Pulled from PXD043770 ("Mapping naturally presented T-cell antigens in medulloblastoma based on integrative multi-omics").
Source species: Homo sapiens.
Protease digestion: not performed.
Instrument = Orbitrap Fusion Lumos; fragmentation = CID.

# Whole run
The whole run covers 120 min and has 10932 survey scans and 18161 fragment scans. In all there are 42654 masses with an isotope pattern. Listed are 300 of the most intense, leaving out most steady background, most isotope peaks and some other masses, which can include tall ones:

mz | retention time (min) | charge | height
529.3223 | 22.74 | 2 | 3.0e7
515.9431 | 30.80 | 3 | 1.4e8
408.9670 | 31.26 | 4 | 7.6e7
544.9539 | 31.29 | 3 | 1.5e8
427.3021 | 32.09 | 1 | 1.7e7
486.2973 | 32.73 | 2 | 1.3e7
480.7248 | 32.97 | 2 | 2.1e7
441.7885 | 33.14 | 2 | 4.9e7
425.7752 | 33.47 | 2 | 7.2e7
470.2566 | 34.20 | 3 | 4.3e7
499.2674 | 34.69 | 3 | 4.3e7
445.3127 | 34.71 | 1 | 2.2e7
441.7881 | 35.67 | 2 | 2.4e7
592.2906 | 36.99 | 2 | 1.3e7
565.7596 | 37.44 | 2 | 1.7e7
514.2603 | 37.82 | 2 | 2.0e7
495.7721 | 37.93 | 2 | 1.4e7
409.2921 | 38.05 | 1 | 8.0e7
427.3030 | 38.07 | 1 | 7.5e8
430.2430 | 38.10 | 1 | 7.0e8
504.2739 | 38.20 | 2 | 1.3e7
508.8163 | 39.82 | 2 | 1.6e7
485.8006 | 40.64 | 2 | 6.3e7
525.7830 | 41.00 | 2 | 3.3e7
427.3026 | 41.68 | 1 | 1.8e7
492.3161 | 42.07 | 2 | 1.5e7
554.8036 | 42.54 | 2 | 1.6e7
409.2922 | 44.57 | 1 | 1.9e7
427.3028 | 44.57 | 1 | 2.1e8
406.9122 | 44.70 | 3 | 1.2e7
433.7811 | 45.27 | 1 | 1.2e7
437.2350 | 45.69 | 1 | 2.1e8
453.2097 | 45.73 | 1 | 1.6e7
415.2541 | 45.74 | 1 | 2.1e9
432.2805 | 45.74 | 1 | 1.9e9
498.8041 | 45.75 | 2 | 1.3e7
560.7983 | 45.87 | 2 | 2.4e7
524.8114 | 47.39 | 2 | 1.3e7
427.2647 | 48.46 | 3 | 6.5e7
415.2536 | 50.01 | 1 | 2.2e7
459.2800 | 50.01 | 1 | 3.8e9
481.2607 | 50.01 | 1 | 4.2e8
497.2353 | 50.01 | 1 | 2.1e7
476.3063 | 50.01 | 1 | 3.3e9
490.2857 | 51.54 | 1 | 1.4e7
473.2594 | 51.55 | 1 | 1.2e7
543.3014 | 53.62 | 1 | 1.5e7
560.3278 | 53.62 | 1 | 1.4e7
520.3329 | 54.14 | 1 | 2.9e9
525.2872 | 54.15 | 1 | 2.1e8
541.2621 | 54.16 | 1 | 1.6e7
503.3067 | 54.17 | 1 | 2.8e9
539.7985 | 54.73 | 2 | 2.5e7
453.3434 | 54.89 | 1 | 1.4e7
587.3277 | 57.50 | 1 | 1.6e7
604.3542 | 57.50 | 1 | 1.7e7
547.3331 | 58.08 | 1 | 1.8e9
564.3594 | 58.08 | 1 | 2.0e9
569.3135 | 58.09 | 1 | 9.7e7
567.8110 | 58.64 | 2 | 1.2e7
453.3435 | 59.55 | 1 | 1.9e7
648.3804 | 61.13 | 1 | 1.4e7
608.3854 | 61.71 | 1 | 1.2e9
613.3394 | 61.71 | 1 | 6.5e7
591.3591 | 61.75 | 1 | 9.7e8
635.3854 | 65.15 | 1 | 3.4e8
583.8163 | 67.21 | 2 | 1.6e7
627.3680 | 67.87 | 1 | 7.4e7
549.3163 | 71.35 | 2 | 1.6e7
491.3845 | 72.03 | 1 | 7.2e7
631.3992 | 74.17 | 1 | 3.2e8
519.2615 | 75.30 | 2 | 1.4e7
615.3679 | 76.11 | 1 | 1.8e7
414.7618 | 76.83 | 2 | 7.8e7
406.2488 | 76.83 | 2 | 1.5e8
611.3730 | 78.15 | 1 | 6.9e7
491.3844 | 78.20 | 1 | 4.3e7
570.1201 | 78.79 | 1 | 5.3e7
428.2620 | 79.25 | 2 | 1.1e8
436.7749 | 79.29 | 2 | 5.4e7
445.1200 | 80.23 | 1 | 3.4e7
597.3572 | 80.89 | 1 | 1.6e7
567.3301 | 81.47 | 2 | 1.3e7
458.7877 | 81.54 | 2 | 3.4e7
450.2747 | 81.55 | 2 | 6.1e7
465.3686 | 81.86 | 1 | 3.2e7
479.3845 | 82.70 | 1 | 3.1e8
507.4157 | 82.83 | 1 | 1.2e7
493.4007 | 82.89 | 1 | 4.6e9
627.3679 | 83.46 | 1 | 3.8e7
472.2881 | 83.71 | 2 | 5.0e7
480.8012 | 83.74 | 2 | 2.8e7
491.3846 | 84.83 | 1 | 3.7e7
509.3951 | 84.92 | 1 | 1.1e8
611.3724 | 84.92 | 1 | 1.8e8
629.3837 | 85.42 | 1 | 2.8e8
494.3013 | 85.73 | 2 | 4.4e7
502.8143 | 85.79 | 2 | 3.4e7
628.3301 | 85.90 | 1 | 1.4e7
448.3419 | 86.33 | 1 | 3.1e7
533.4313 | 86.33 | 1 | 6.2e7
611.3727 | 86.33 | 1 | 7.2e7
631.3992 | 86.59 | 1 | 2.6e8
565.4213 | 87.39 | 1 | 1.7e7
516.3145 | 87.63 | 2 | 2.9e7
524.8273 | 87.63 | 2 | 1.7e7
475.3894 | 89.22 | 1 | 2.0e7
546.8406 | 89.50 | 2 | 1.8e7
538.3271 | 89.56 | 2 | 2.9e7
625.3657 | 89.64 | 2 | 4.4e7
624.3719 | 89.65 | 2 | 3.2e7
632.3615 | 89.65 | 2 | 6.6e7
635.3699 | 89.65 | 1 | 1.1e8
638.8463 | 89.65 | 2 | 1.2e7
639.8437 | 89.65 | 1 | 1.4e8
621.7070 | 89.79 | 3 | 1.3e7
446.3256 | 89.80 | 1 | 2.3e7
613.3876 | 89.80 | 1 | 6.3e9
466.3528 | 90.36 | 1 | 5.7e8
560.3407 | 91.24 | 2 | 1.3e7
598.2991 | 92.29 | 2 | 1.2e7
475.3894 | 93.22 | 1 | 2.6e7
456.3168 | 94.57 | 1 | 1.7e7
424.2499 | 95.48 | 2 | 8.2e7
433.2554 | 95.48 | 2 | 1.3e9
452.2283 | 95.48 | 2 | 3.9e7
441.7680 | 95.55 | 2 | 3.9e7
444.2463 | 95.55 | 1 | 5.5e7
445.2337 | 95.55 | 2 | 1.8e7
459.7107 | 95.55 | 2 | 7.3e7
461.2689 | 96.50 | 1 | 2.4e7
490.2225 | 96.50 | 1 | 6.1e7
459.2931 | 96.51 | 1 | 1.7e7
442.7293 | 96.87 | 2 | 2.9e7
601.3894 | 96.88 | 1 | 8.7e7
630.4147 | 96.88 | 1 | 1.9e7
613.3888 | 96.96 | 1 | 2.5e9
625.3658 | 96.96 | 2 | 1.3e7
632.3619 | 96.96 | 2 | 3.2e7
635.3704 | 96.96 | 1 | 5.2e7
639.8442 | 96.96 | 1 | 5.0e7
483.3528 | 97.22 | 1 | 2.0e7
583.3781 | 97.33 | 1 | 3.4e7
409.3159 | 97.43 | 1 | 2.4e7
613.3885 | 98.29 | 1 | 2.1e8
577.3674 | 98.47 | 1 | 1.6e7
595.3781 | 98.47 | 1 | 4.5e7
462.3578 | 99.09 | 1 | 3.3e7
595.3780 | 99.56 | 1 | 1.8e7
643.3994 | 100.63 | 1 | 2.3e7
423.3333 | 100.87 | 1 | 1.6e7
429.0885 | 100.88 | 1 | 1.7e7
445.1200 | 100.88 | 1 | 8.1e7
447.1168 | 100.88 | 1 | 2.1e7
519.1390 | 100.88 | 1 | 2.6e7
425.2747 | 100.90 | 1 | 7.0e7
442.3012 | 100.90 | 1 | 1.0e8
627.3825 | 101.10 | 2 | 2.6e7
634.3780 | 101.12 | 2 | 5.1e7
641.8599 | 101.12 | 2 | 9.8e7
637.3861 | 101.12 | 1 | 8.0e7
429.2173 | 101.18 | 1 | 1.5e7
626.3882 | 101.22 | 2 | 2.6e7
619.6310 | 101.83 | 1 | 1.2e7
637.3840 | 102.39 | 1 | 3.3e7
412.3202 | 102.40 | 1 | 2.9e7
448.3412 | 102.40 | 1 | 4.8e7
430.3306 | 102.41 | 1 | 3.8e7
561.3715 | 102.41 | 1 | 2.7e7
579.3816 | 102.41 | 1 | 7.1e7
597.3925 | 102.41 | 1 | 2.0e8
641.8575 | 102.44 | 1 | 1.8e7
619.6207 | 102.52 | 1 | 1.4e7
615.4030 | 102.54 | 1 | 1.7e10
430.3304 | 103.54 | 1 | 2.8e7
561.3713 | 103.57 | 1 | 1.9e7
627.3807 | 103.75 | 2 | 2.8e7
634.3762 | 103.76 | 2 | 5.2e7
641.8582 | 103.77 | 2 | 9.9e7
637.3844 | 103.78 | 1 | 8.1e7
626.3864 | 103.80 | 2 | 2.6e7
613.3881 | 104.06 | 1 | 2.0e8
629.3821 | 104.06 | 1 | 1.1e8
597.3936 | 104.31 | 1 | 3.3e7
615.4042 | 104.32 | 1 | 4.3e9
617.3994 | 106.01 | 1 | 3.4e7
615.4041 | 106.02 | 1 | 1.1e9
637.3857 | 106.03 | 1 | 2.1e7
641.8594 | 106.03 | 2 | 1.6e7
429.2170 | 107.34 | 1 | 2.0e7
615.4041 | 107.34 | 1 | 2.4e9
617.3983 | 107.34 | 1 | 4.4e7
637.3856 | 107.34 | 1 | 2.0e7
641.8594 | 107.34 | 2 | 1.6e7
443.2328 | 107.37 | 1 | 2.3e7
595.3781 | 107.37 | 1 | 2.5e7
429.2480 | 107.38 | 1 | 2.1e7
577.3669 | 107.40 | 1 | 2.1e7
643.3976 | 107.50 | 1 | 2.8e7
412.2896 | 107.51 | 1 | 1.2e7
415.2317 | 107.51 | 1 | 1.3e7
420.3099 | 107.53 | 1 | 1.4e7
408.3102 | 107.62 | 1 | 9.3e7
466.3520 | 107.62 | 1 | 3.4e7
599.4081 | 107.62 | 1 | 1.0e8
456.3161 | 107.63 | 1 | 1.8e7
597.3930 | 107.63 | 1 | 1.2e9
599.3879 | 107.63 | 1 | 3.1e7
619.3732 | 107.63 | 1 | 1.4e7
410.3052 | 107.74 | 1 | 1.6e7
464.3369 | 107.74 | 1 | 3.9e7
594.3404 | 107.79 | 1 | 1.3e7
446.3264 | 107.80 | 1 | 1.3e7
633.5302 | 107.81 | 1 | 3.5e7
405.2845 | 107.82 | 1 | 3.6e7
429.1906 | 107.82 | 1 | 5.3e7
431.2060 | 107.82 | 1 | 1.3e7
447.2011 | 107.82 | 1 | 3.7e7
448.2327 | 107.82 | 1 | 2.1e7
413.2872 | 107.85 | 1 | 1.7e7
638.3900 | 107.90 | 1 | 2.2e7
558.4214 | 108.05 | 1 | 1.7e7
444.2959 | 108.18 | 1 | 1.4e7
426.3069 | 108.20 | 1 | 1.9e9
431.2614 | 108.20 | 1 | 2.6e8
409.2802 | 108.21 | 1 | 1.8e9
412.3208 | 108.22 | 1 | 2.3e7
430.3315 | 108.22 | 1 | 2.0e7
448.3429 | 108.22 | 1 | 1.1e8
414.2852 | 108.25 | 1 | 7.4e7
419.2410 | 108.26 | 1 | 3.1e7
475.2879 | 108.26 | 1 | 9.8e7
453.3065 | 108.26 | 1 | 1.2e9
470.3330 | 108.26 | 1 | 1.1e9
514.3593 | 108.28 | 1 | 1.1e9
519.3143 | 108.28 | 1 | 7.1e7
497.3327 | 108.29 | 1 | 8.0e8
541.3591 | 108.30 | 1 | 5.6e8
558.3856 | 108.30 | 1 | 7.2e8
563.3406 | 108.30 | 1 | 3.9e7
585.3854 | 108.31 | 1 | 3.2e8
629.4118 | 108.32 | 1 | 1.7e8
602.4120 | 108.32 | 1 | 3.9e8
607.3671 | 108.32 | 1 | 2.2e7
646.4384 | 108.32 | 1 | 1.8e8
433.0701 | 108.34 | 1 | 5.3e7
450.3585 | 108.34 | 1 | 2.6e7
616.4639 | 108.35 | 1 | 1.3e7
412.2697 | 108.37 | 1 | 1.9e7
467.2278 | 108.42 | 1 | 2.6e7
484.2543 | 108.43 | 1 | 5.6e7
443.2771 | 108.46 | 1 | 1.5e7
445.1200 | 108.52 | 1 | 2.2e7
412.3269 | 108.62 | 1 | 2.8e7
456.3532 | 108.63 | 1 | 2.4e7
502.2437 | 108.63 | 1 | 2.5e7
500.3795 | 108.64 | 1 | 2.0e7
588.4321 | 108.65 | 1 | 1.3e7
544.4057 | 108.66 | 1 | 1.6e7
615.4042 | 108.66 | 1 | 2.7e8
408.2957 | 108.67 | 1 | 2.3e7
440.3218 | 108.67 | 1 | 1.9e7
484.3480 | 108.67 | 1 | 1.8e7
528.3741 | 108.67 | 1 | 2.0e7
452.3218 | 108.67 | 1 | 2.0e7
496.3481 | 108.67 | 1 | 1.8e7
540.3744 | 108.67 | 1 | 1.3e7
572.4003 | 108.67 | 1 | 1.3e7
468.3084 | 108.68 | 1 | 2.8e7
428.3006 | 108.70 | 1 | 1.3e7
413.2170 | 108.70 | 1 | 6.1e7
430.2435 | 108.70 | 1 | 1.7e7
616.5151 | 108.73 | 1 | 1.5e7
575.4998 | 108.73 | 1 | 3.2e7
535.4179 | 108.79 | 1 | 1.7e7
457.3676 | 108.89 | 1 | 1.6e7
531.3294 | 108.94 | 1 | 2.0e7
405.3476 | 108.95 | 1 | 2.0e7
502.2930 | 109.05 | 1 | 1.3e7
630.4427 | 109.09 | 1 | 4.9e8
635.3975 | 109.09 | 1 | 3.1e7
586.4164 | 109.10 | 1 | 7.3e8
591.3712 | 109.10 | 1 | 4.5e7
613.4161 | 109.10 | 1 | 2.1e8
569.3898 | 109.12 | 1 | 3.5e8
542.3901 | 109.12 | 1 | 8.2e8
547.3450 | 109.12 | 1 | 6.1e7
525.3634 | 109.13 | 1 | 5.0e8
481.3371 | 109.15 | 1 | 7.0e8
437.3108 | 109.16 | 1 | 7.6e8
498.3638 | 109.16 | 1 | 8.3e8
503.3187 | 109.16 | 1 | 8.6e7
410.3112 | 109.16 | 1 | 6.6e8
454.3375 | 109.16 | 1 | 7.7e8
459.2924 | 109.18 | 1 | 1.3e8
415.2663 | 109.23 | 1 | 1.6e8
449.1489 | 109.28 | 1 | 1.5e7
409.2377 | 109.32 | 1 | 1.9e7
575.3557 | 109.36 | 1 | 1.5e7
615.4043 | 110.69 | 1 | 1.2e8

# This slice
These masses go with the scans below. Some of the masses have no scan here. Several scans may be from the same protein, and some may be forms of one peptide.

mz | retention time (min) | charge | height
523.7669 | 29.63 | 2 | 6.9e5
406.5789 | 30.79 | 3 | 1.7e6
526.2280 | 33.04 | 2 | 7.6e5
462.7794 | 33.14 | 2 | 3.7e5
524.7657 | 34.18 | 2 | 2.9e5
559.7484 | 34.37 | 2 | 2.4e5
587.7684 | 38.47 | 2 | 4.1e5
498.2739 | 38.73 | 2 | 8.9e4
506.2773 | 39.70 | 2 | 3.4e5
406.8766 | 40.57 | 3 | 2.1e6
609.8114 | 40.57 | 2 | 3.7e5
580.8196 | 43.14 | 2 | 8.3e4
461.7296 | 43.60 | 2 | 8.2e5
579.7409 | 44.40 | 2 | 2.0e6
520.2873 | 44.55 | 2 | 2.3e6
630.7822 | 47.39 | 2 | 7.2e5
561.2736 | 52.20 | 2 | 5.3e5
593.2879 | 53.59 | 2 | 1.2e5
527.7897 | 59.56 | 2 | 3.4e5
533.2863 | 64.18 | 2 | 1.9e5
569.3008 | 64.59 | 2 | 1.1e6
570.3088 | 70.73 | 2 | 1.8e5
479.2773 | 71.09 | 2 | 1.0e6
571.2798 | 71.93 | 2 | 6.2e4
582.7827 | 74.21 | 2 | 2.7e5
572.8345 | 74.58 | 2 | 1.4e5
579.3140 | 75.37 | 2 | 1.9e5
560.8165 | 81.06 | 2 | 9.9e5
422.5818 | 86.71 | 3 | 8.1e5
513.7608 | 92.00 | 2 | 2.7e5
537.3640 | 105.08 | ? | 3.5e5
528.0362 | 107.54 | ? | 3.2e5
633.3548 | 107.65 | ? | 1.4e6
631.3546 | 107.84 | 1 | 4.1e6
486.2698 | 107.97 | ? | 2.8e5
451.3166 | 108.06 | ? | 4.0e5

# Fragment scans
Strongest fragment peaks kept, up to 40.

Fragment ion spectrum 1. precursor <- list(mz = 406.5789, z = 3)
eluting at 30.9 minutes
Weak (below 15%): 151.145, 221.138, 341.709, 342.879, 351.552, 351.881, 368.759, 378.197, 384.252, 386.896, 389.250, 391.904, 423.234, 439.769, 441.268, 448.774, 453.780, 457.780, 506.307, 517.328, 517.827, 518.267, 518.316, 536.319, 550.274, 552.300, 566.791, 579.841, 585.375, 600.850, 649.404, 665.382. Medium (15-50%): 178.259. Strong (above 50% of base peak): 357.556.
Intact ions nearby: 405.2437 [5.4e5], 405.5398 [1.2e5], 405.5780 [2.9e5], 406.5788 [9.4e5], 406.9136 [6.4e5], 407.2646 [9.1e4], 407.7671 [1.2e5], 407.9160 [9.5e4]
Ion assignments: -
What it could be: no confident match

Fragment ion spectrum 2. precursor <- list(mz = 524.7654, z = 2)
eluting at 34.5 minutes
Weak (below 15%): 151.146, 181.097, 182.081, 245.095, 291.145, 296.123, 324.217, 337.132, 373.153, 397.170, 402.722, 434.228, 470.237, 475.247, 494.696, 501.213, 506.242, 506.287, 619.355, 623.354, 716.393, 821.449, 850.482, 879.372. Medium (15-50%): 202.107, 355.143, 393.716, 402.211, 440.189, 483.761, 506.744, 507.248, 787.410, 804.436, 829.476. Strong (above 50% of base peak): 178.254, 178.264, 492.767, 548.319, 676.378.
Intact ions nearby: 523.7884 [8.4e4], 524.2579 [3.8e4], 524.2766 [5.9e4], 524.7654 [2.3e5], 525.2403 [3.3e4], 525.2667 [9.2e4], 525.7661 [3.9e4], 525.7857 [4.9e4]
Ion assignments: y1 182.081, y4 548.319, y5 619.355, y6 676.378, y7 804.436, y7++ 402.722, b2 245.095, b3 373.153, b5 501.213, b8++ 434.228, y7-NH3 787.410, b2-CH4SO 181.097, b3-H2O 355.143, precursor-CH4SO++ 492.767
What it could be:
  M(+15.99)PQGAPRLY [high]
From: Phosphatidylinositol 3,4,5-trisphosphate-dependent Rac exchanger 1 protein (PREX1, Q8TCU6)

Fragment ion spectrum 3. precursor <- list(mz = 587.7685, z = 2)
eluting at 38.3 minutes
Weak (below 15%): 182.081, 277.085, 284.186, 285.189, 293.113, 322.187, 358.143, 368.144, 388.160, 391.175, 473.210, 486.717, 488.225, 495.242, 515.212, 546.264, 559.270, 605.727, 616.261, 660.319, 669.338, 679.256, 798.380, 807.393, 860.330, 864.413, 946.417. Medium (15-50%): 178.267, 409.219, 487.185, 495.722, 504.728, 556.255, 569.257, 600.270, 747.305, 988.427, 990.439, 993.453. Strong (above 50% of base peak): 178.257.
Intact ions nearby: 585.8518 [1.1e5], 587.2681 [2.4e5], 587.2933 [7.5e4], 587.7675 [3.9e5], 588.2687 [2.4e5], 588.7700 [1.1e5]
Ion assignments: y1 182.081, y3 368.144, y4 515.212, y5 616.261, y7 860.330, y8 988.427, b5 559.270, b6 660.319, b7 807.393, b8 864.413, b9 993.453, y2-H2O 293.113, b9-H2O++ 488.225
What it could be:
  SVKDETFGEY [high]
From: Neural cell adhesion molecule L1-like protein (CHL1, O00533)

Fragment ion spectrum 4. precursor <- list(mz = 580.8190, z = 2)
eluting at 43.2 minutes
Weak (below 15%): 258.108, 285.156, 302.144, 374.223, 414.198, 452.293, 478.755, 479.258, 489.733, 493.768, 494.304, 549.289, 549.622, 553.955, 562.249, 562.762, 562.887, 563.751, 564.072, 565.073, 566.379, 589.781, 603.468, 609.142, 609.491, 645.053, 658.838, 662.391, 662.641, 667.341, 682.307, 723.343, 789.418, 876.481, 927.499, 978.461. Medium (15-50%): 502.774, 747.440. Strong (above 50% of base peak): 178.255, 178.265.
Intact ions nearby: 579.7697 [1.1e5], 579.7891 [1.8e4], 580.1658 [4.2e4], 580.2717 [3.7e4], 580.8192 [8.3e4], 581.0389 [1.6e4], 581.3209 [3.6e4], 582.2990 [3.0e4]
Ion assignments: y7 747.440, y7++ 374.223, y8 876.481, y9++ 502.774, b3 285.156, b4 414.198, b7 667.341, b9 927.499, y9-H2O++ 493.768
What it could be:
  GVQEPGVFISK [high]
From: Protein scribble homolog (SCRIB, Q14160)

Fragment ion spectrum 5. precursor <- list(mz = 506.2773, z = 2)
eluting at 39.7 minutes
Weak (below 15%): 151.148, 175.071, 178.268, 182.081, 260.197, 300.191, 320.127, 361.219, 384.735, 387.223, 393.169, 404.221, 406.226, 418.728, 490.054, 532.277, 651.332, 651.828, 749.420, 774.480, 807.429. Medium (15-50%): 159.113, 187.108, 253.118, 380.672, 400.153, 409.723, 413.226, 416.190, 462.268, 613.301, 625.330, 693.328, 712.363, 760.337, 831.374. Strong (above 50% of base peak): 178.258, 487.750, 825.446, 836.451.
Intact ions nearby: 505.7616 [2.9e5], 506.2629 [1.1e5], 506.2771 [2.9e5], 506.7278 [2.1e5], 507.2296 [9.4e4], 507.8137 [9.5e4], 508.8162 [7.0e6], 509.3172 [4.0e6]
Ion assignments: y3 361.219, y4 462.268, y5 625.330, y6 712.363, y7 825.446, y7++ 413.226, b2 187.108, b3 300.191, b4 387.223, b6 651.332, y7-H2O 807.429, y7-H2O++ 404.221, b5-H2O 532.277, a2 159.113
What it could be:
  SVLSYTSVR [high]
From: Phosphatidylinositol 3,4,5-trisphosphate-dependent Rac exchanger 1 protein (PREX1, Q8TCU6)

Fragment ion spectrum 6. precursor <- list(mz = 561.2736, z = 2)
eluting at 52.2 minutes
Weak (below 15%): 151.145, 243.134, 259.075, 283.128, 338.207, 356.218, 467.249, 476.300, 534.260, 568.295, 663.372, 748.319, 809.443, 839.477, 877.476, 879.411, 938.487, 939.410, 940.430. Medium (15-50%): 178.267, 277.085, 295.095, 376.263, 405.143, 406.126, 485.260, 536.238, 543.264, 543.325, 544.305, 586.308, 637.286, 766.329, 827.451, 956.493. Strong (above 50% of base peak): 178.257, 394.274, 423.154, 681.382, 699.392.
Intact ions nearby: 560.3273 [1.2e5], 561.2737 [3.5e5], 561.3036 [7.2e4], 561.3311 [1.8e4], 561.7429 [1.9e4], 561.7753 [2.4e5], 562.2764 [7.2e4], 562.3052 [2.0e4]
Ion assignments: y2 295.095, y3 423.154, y4 536.238, y5 637.286, y6 766.329, y7 879.411, b2 243.134, b3 356.218, b4 485.260, b5 586.308, b6 699.392, b7 827.451, b8 956.493, y2-H2O 277.085, y3-H2O 405.143, y3-NH3 406.126, y6-H2O 748.319, b3-H2O 338.207, b4-H2O 467.249, b5-H2O 568.295, b6-H2O 681.382, b7-H2O 809.443, b8-H2O 938.487
What it could be:
  ELIETIQEM(+15.99) [high]
From: Uncharacterized protein C20orf96 (C20orf96, Q9NUD7)

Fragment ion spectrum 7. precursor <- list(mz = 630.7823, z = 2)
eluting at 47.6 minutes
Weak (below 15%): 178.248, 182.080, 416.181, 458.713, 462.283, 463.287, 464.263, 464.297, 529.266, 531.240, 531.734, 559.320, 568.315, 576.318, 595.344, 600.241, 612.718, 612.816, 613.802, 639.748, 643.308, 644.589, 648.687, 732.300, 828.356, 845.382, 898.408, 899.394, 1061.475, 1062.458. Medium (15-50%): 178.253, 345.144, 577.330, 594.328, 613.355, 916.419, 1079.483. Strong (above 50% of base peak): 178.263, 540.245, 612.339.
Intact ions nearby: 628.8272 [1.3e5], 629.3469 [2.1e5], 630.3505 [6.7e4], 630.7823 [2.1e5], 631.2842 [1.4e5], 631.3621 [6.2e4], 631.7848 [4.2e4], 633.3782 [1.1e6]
Ion assignments: y1 182.080, y2 345.144, y3 416.181, y4 529.266, y5 643.308, b6 732.300, b7 845.382, b8 916.419, b9 1079.483, b5-H2O 600.241, b7-NH3 828.356, b8-H2O 898.408, b8-NH3 899.394, b9-H2O 1061.475, b9-NH3 1062.458
What it could be:
  EVM(+15.99)NQNLAYY [high]
From: Prolyl 3-hydroxylase 1 (P3H1, Q32P28)

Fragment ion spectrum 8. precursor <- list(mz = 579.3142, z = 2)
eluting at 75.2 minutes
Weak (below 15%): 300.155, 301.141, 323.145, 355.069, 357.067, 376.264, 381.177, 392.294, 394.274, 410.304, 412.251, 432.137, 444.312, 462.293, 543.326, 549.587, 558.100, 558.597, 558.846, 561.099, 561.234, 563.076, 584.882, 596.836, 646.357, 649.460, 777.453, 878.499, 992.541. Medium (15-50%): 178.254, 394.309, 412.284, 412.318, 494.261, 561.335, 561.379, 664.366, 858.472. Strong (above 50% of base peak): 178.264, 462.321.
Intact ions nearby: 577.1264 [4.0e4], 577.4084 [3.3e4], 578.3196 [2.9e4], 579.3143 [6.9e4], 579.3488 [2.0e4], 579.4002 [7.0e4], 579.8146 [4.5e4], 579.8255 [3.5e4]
Ion assignments: y3 381.177, y8 858.472, b3 300.155, b5 494.261, b7 664.366, b8 777.453, b9 878.499, b10 992.541, b7-H2O 646.357
What it could be:
  EVAPPGLITNF [high]
From: Uracil nucleotide/cysteinyl leukotriene receptor (GPR17, Q13304)

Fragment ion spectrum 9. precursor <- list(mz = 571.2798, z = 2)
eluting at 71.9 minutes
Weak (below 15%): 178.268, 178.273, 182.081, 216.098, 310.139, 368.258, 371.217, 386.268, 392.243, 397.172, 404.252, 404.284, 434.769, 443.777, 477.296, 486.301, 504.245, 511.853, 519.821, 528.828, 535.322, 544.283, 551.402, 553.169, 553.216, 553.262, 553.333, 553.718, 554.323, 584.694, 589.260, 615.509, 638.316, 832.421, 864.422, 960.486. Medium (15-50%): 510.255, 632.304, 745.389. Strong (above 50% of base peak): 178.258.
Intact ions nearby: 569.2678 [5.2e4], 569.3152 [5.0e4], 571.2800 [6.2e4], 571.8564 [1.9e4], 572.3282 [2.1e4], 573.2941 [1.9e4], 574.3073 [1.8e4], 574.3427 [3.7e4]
Ion assignments: y1 182.081, y2 310.139, y3 397.172, y4 510.255, y5 638.316, b4 504.245, b5 632.304, b6 745.389, b7 832.421, b8 960.486, a2 216.098
What it could be:
  DQFLQLSQY [high]
From: GDH/6PGL endoplasmic bifunctional protein (H6PD, O95479)

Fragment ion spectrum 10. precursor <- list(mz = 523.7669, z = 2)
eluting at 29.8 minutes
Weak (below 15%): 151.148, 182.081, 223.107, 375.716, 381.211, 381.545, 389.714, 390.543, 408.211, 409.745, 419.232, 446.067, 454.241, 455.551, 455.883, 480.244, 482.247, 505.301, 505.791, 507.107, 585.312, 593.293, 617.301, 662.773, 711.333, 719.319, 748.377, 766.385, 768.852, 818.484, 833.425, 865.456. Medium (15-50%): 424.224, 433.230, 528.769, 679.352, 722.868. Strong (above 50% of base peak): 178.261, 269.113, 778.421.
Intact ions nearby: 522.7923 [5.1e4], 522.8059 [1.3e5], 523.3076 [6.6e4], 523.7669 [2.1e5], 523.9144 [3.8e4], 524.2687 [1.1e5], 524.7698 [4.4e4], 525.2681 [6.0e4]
Ion assignments: y1 182.081, y2 269.113, y6 593.293, b4 454.241, b7 679.352, b8 778.421, b8++ 389.714, b9 865.456, b9++ 433.230, b9-H2O++ 424.224
What it could be:
  APREPGAVSY [fairly high]
From: Nicastrin (NCSTN, Q92542)

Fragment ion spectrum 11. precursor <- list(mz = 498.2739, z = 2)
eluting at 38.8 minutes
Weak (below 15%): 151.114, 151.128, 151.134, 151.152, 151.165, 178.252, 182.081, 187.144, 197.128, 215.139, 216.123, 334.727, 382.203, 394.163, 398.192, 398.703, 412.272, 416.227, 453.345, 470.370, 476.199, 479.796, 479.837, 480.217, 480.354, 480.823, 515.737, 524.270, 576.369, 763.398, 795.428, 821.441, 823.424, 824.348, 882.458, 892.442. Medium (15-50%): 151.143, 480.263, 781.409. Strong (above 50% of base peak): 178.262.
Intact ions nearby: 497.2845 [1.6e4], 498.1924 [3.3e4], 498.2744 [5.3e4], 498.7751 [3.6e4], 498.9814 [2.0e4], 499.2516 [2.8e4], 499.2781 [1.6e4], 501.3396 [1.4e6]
Ion assignments: y4 524.270, y7 781.409, y8 882.458, b2 215.139, y7-H2O 763.398, y7-H2O++ 382.203, b2-H2O 197.128, a2 187.144
What it could be:
  LTSGIFETK [medium]
From: Guanine nucleotide-binding protein G(s) subunit alpha isoforms short (GNAS, P63092), if the peptide is right

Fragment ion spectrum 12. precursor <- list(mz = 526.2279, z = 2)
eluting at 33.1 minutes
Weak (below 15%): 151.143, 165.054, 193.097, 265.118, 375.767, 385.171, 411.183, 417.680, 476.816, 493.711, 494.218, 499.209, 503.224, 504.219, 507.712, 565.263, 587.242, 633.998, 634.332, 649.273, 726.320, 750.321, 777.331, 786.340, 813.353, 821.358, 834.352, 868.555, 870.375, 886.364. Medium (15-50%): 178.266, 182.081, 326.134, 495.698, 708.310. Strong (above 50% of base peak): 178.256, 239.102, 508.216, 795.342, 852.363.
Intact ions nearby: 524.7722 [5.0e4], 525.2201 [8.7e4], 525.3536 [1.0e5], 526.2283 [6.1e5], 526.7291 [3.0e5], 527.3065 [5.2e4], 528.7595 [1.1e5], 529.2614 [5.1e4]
Ion assignments: y1 182.081, y2 239.102, y3 326.134, y5 649.273, y6 750.321, y7 821.358, y7++ 411.183, b6 726.320, b7 813.353, b8 870.375, b4-H2O 385.171, b6-H2O 708.310, b7-H2O 795.342, b8-H2O 852.363
What it could be:
  ETATHWSGY [high]
From: Amine oxidase [flavin-containing] B (MAOB, P27338)

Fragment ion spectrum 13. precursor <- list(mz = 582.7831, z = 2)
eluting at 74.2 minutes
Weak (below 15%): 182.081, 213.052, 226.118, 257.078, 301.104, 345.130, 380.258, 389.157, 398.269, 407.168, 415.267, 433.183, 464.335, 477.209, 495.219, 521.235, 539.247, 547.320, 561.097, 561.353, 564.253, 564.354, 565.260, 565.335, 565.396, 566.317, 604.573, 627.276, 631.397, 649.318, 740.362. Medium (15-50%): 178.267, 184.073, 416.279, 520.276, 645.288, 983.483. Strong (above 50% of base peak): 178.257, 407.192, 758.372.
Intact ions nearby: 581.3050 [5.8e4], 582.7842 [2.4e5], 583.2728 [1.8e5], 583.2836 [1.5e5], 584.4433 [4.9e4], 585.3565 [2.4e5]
Ion assignments: y1 182.081, y3 407.192, y4 520.276, y5 649.318, b5 645.288, b6 758.372, b8 983.483, b5-H2O 627.276, b6-H2O 740.362, PQ internal 226.118
What it could be:
  EVTWELPQY [high]
From: Formin-binding protein 4 (FNBP4, Q8N3X1)

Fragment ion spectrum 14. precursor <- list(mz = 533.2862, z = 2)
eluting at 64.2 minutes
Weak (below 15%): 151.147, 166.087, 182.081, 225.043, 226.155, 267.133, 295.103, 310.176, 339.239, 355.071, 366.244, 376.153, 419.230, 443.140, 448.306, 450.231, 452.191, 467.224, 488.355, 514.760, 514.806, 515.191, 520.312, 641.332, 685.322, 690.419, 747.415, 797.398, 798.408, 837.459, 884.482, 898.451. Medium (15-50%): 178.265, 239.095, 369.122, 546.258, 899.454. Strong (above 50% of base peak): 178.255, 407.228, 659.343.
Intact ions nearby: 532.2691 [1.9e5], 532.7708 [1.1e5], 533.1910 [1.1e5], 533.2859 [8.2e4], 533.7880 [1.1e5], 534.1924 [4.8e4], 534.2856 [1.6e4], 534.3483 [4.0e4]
Ion assignments: y1 182.081, y2 310.176, y3 407.228, y4 520.312, y6 690.419, y7 837.459, y7++ 419.230, b3 376.153, b5 546.258, b6 659.343, b8 884.482, b6-H2O 641.332, PK internal 226.155, IPK internal 339.239
What it could be:
  DLM(+15.99)GLIPKY [high]
From: E3 ubiquitin-protein ligase UBR5 (UBR5, O95071)

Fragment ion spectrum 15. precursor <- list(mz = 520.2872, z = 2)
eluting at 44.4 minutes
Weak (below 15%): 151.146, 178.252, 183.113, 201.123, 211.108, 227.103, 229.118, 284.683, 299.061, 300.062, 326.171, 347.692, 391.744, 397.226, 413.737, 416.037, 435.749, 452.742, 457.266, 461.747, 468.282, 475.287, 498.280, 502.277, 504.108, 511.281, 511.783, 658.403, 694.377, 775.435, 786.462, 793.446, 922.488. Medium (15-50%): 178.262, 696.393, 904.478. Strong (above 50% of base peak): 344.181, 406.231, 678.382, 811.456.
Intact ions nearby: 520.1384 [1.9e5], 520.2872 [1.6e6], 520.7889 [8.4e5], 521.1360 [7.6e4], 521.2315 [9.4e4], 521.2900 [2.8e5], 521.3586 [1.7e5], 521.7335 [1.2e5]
Ion assignments: y3 344.181, y4 457.266, y7 811.456, y7++ 406.231, b2 229.118, b3 326.171, b6 696.393, b7 793.446, b7++ 397.226, b8 922.488, b8++ 461.747, b2-H2O 211.108, b6-H2O 678.382, b7-H2O 775.435, b8-H2O 904.478, b8-H2O++ 452.742, a2 201.123, precursor-H2O++ 511.281, PE internal 227.103, PKEI internal 468.282, PKEIPE internal 694.377
What it could be:
  EVPKEIPEV [high]
From: Nucleosome assembly protein 1-like 3 (NAP1L3, Q99457)

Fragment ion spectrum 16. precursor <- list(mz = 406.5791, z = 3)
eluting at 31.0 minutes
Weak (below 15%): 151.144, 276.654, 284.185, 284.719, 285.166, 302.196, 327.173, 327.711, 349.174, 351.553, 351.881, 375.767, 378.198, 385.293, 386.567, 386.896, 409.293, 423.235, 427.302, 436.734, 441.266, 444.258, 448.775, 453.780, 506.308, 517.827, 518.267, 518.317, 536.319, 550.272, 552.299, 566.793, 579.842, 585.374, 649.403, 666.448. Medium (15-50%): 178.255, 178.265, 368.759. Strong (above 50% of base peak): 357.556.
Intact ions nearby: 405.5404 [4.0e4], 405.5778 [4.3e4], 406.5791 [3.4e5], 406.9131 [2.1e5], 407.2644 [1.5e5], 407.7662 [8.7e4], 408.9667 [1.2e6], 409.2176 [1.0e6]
Ion assignments: -
What it could be: unassigned

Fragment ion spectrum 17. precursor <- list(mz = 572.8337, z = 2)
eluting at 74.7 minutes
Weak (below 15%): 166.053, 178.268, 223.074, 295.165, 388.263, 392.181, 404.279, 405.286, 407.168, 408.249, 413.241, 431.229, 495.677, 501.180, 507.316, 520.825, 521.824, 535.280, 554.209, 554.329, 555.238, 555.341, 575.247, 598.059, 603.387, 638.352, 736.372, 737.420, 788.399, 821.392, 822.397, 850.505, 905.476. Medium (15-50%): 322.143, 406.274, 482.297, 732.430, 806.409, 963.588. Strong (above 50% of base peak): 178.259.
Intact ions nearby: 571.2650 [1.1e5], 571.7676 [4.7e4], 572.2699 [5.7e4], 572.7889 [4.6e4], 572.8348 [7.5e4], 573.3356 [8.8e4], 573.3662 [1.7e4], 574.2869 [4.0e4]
Ion assignments: y2 295.165, y3 408.249, y4 507.316, y7 732.430, b4 413.241, b7 638.352, b8 737.420, b9 850.505, b10 963.588
What it could be:
  IVAEPGAVLLY [high]
From: Conserved oligomeric Golgi complex subunit 6 (COG6, Q9Y2V7)

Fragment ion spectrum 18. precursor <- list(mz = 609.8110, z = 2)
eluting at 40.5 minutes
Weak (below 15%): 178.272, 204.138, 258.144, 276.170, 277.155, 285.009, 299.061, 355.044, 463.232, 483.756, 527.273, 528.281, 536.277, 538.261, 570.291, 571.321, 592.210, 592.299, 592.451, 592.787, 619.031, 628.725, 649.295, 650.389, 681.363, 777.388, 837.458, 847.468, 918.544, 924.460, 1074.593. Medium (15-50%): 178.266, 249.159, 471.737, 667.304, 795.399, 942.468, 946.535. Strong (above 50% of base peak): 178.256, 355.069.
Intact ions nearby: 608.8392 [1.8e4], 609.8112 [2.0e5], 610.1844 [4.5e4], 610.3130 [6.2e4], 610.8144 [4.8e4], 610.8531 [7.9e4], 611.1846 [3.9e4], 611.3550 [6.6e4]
Ion assignments: y4 538.261, y5 667.304, y6 795.399, y7 942.468, y7++ 471.737, y8++ 528.281, b2 277.155, b5 681.363, b6 837.458, b7++ 483.756, b8++ 527.273, y5-H2O 649.295, y6-H2O 777.388, y7-H2O 924.460, a2 249.159, KE internal 258.144, FK internal 276.170
What it could be:
  YIFKERESF [high]
From: Activating signal cointegrator 1 complex subunit 1 (ASCC1, Q8N9N2)

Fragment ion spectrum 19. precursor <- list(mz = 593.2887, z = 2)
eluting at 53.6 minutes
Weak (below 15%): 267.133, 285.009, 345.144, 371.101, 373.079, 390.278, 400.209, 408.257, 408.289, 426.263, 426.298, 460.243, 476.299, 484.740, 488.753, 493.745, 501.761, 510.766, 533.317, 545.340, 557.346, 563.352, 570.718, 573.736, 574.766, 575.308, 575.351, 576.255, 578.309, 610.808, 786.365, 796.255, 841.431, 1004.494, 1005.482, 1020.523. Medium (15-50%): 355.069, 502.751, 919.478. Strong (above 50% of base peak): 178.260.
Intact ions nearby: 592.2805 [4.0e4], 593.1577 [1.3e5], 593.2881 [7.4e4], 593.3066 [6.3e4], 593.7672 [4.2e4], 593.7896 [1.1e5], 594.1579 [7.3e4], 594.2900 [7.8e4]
Ion assignments: y2 345.144, y7 786.365, b3 400.209, b8 841.431, b9 1004.494, b9++ 502.751, b9-H2O++ 493.745
What it could be:
  GRWPGSSLYY [fairly high]
From: Delta(14)-sterol reductase LBR (LBR, Q14739)

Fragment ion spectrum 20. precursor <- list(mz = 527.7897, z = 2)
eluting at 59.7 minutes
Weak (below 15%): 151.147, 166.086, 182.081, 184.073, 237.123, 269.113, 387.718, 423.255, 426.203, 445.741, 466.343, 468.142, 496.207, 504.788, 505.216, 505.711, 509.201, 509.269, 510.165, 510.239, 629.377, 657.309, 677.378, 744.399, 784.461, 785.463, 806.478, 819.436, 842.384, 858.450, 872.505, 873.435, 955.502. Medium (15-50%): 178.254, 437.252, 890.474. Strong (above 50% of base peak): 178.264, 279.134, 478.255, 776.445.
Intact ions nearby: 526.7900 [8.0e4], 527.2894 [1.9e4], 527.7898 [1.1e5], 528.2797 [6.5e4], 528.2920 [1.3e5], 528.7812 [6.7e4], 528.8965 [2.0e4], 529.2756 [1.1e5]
Ion assignments: y1 182.081, y2 279.134, y3 426.203, y6 858.450, y7 955.502, y7++ 478.255, b5 629.377, b6 776.445, b7++ 437.252, PYRIF internal 677.378
What it could be:
  VPYRIFPY [high]
From: Delta(14)-sterol reductase LBR (LBR, Q14739)

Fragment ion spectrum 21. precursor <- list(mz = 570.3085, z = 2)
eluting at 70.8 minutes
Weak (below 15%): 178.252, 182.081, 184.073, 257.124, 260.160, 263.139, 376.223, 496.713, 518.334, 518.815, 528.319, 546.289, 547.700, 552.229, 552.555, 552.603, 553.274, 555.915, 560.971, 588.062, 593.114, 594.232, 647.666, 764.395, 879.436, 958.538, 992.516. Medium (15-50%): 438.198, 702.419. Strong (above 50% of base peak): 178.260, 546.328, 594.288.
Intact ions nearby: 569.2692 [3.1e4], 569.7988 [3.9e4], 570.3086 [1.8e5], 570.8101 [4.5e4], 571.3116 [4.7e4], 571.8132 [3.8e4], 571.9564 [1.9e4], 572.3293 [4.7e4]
Ion assignments: y1 182.081, y5 438.198, y7 594.288, y9 764.395, b2 263.139, b3 376.223, b5 546.328, b7 702.419, b11 958.538, b5-H2O 528.319, a5 518.334, GAGA internal 257.124
What it could be:
  YVIGIGVGAGAY [fairly high]
From: Protein NDRG4 (NDRG4, Q9ULP0)

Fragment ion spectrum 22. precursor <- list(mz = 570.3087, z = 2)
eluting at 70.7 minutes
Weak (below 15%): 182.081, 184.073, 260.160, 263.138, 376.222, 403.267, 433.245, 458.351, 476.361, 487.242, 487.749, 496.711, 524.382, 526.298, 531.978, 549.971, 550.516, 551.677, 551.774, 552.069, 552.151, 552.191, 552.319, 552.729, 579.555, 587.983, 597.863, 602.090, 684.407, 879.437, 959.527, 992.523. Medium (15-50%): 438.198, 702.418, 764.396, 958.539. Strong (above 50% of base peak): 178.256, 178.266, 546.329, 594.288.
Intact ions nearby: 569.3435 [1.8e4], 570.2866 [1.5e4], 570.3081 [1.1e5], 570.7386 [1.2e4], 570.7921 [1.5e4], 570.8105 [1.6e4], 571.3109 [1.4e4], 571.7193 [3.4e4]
Same precursor as scan 21 and at about the same time. Shared peaks include scan 21's b3, b5, b7, b11, y1, y5, y7 and y9.
Ion assignments: y1 182.081, y5 438.198, y7 594.288, y9 764.396, b2 263.138, b3 376.222, b4 433.245, b5 546.329, b7 702.418, b11 958.539, b7-H2O 684.407
What it could be:
  YVIGIGVGAGAY [high]
From: Protein NDRG4 (NDRG4, Q9ULP0)

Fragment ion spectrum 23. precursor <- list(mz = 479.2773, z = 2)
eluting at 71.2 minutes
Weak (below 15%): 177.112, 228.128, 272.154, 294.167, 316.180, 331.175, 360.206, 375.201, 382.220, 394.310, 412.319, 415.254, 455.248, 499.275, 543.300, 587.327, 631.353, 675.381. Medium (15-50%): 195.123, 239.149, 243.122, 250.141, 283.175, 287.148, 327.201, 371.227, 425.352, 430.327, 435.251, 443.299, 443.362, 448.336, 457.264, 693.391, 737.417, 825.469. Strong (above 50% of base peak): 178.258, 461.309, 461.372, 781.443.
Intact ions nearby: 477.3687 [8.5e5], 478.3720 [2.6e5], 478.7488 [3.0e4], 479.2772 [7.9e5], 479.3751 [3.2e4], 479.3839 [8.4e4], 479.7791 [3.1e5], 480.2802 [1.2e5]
Ion assignments: -
What it could be: no confident match

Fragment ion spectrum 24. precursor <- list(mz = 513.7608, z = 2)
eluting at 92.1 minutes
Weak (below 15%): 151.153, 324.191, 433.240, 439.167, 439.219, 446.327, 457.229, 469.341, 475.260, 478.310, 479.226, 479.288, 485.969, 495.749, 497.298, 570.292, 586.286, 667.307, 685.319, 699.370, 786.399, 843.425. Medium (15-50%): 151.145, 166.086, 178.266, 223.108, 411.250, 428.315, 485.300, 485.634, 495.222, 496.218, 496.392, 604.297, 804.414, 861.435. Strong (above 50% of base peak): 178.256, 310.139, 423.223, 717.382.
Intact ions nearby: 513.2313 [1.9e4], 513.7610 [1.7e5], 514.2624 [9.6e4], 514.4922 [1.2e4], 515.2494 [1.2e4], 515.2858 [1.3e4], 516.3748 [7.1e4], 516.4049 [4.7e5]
Ion assignments: y1 166.086, y2 223.108, y3 310.139, y4 423.223, y5 570.292, y6 685.319, b4 457.229, b5 604.297, b6 717.382, b7 804.414, b8 861.435, y6-H2O 667.307, b3-H2O 324.191, b4-H2O 439.219, b5-H2O 586.286, b6-H2O 699.370, b7-H2O 786.399, b8-H2O 843.425
What it could be:
  EVIDFLSGF [high]
From: Granule associated Rac and RHOG effector protein 1 (GARRE1, O15063)

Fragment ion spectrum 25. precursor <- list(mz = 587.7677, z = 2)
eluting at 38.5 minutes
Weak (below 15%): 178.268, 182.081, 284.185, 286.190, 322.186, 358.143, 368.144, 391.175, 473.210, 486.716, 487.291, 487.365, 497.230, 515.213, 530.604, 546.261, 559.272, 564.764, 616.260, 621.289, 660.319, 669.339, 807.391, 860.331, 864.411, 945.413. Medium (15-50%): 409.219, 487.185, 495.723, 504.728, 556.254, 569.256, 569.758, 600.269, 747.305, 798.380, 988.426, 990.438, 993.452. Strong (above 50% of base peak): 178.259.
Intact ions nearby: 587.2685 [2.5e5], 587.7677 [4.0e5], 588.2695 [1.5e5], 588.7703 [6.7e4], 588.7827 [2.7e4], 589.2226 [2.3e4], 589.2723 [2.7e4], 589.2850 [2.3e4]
The same precursor as scan 3 and at about the same time. Shared peaks include scan 3's b8, b9, y1, y3, y4, y5, y7 and y8.
Ion assignments: y1 182.081, y3 368.144, y4 515.213, y5 616.260, y7 860.331, y8 988.426, b5 559.272, b6 660.319, b7 807.391, b8 864.411, b9 993.452, b9++ 497.230
What it could be:
  SVKDETFGEY [high]
From: Neural cell adhesion molecule L1-like protein (CHL1, O00533)

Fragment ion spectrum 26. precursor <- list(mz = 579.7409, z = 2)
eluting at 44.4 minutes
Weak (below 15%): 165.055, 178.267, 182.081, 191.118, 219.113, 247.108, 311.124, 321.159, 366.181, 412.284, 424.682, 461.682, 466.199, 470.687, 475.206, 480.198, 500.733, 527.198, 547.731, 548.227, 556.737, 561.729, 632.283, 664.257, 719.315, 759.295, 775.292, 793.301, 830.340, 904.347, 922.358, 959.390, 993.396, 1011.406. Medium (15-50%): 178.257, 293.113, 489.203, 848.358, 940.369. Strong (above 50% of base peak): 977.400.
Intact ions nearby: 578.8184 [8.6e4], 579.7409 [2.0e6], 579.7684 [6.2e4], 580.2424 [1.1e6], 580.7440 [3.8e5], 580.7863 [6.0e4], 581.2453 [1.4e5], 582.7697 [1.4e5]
Ion assignments: y1 182.081, y2 311.124, y4 527.198, y5 664.257, y6 793.301, y7 940.369, y7++ 470.687, y8 1011.406, b2 219.113, b3 366.181, b5 632.283, b6 719.315, b7 848.358, b7++ 424.682, b8 977.400, b8++ 489.203, y2-H2O 293.113, y6-H2O 775.292, y7-H2O 922.358, y7-H2O++ 461.682, y8-H2O 993.396, b7-H2O 830.340, b8-H2O 959.390, b8-H2O++ 480.198, a2 191.118
What it could be:
  FAFEHSEEY [high]
From: Ribosome quality control complex subunit TCF25 (TCF25, Q9BQ70)

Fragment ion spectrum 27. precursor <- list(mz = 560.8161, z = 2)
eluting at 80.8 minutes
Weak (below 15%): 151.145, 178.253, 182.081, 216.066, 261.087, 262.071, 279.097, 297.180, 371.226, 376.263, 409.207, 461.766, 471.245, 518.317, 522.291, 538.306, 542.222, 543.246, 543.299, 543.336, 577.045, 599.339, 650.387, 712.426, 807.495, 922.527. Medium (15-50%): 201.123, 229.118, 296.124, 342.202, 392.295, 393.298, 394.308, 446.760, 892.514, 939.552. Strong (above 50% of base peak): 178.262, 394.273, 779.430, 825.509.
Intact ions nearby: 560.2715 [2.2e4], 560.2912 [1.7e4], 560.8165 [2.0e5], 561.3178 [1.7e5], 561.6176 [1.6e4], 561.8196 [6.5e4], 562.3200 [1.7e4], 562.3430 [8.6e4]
Ion assignments: y1 182.081, y2 296.124, y3 409.207, y4 522.291, y5 650.387, y6 779.430, y7 892.514, y7++ 446.760, b2 229.118, b3 342.202, b4 471.245, b5 599.339, b6 712.426, b7 825.509, b8 939.552, y2-NH3 279.097, b7-H2O 807.495, b8-NH3 922.527, b8-NH3++ 461.766, a2 201.123, IEK internal 371.226
What it could be:
  DLIEKLLNY [high]
From: DNA-directed RNA polymerases I, II, and III subunit RPABC5 (POLR2L, P62875)

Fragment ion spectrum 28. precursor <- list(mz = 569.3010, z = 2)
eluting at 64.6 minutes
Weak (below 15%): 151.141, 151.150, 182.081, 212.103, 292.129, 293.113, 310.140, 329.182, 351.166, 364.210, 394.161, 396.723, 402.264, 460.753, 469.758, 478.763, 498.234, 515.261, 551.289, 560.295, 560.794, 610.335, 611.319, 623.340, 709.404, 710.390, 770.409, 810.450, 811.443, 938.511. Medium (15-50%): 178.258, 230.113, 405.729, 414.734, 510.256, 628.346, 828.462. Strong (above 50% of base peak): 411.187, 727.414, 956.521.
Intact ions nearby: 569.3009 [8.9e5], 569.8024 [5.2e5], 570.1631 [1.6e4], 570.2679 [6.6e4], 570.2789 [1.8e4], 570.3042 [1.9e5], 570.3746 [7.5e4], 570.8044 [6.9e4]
Ion assignments: y1 182.081, y2 310.140, y3 411.187, y4 510.256, y5 623.340, y6 770.409, b5 515.261, b6 628.346, b7 727.414, b8 828.462, b9 956.521, y2-H2O 292.129, y2-NH3 293.113, y3-NH3 394.161, b4-NH3 351.166, b5-NH3 498.234, b6-H2O 610.335, b6-NH3 611.319, b7-H2O 709.404, b7-NH3 710.390, b8-H2O 810.450, b8-NH3 811.443, b9-H2O 938.511, precursor-H2O++ 560.295, TQ-H2O internal 212.103, TQ internal 230.113, VTQ internal 329.182, precursor-H2O++ iso1 560.794
What it could be:
  QPAAFIVTQY [high]
From: Receptor-type tyrosine-protein phosphatase kappa (PTPRK, Q15262)

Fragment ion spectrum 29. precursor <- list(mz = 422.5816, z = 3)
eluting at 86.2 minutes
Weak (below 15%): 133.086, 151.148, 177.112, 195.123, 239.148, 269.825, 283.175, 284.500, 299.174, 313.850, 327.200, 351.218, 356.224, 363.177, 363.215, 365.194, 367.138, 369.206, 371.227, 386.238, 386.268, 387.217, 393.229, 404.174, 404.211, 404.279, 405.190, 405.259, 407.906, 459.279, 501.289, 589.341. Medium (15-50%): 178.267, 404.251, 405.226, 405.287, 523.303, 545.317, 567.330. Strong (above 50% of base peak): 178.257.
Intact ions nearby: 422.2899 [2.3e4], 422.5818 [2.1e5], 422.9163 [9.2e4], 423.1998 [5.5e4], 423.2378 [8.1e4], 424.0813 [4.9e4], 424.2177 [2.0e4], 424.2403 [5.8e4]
Ion assignments: -
What it could be: no peptide assigned

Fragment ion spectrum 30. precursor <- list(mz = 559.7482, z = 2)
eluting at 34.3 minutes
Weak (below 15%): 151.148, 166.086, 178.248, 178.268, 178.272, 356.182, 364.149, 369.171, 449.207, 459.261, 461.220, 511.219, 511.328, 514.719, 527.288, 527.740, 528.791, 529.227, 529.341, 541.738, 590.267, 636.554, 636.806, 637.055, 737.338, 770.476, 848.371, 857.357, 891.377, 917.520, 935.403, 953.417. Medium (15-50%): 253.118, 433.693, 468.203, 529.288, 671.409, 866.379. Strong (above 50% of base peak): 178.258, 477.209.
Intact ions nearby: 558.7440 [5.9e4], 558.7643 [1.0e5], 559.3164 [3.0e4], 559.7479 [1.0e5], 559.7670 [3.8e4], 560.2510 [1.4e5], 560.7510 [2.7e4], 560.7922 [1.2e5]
Ion assignments: y1 166.086, y2 253.118, y4 529.227, b4 461.220, b5 590.267, b6 737.338, b6++ 369.171, b7 866.379, b7++ 433.693, b8 953.417, b8++ 477.209, y3-H2O 364.149, y4-H2O 511.219, b3-H2O 356.182, b7-H2O 848.371, b8-H2O 935.403, b8-H2O++ 468.203
What it could be:
  HVHSEFESF [high]
From: Transcription factor PU.1 (SPI1, P17947)

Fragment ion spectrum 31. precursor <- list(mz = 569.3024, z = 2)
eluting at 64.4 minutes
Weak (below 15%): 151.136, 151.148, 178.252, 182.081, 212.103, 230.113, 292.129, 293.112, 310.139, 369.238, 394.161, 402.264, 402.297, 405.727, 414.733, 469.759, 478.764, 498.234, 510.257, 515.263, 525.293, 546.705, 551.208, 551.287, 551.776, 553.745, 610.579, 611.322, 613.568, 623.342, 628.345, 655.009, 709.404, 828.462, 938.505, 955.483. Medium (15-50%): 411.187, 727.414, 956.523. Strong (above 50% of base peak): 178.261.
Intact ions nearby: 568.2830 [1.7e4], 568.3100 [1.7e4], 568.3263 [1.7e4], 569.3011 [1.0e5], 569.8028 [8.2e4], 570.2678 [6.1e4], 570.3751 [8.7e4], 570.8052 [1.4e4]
The same precursor as scan 28 and at about the same time. The peaks in common include that scan's b7, b8, b9, y1, y2, y3, y4 and y5.
Ion assignments: y1 182.081, y2 310.139, y3 411.187, y4 510.257, y5 623.342, b5 515.263, b6 628.345, b7 727.414, b8 828.462, b9 956.523, y2-H2O 292.129, y2-NH3 293.112, y3-NH3 394.161, b5-NH3 498.234, b6-NH3 611.322, b7-H2O 709.404, b9-H2O 938.505, TQ-H2O internal 212.103, TQ internal 230.113
What it could be:
  QPAAFIVTQY [high]
From: Receptor-type tyrosine-protein phosphatase kappa (PTPRK, Q15262)

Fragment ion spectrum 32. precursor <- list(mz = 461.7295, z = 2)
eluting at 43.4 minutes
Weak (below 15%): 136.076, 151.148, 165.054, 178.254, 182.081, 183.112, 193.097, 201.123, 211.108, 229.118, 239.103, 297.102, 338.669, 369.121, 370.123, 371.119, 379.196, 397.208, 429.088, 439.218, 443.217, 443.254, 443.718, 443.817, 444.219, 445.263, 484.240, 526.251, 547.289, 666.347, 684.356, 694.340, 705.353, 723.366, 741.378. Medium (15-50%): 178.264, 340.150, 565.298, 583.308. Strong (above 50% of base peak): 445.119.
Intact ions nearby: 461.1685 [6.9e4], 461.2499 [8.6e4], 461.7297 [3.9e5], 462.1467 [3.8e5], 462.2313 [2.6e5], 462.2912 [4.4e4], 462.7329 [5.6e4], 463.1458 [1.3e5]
Ion assignments: y1 182.081, y2 239.103, y3 340.150, y4 439.218, y5 526.251, y7 694.340, b2 229.118, b4 397.208, b5 484.240, b6 583.308, b7 684.356, b8 741.378, b2-H2O 211.108, b4-H2O 379.196, b6-H2O 565.298, b7-H2O 666.347, b8-H2O 723.366, a2 201.123, imm. Y 136.076
What it could be:
  EVPASVTGY [high]
From: Alpha-adducin (ADD1, P35611)

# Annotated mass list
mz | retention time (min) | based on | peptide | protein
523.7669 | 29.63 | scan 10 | APREPGAVSY | NCSTN
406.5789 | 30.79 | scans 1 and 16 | unassigned | -
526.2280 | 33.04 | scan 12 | ETATHWSGY | MAOB
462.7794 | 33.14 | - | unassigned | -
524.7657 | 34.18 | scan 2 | M(+15.99)PQGAPRLY | PREX1
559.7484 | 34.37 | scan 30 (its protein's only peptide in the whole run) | HVHSEFESF | SPI1 (rests on one peptide)
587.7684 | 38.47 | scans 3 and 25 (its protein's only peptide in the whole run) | SVKDETFGEY | CHL1 (rests on one peptide)
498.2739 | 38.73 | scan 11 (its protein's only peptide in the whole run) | LTSGIFETK (uncertain) | GNAS, if the peptide is right (rests on one peptide)
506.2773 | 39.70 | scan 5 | SVLSYTSVR | PREX1
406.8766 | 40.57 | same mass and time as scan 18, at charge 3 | YIFKERESF | ASCC1
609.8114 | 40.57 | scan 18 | YIFKERESF | ASCC1
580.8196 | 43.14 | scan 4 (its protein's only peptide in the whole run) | GVQEPGVFISK | SCRIB (rests on one peptide)
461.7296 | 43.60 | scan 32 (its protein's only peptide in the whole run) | EVPASVTGY | ADD1 (rests on one peptide)
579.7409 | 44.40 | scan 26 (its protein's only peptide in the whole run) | FAFEHSEEY | TCF25 (rests on one peptide)
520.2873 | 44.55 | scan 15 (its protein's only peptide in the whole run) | EVPKEIPEV | NAP1L3 (rests on one peptide)
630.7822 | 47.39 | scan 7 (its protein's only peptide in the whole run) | EVM(+15.99)NQNLAYY | P3H1 (rests on one peptide)
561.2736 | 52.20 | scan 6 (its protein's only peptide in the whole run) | ELIETIQEM(+15.99) | C20orf96 (rests on one peptide)
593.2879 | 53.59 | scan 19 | GRWPGSSLYY | LBR
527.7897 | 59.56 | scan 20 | VPYRIFPY | LBR
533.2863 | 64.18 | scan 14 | DLM(+15.99)GLIPKY | UBR5
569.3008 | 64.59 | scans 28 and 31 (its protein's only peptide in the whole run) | QPAAFIVTQY | PTPRK (rests on one peptide)
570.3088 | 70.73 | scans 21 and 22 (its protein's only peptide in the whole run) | YVIGIGVGAGAY | NDRG4 (rests on one peptide)
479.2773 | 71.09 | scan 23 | unassigned | -
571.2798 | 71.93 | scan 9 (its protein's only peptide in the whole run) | DQFLQLSQY | H6PD (rests on one peptide)
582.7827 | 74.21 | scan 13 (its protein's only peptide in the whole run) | EVTWELPQY | FNBP4 (rests on one peptide)
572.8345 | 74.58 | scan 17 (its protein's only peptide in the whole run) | IVAEPGAVLLY | COG6 (rests on one peptide)
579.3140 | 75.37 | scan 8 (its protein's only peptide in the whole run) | EVAPPGLITNF | GPR17 (rests on one peptide)
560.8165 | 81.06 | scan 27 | DLIEKLLNY | POLR2L
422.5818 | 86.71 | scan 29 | unassigned | -
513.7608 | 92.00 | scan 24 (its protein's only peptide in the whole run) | EVIDFLSGF | GARRE1 (rests on one peptide)
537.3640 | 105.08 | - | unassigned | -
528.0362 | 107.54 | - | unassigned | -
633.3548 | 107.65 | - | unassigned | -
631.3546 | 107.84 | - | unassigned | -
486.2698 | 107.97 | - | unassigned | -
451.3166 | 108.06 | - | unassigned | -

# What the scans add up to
- Scans 2 and 5: 2 peptides of Phosphatidylinositol 3,4,5-trisphosphate-dependent Rac exchanger 1 protein (PREX1, Q8TCU6). These scans cover residues 1179-1187 and 1640-1648 of its 1659 residues.
- Scans 19 and 20: 2 peptides of Delta(14)-sterol reductase LBR (LBR, Q14739). These scans cover residues 14-23 and 606-613 of its 615 residues.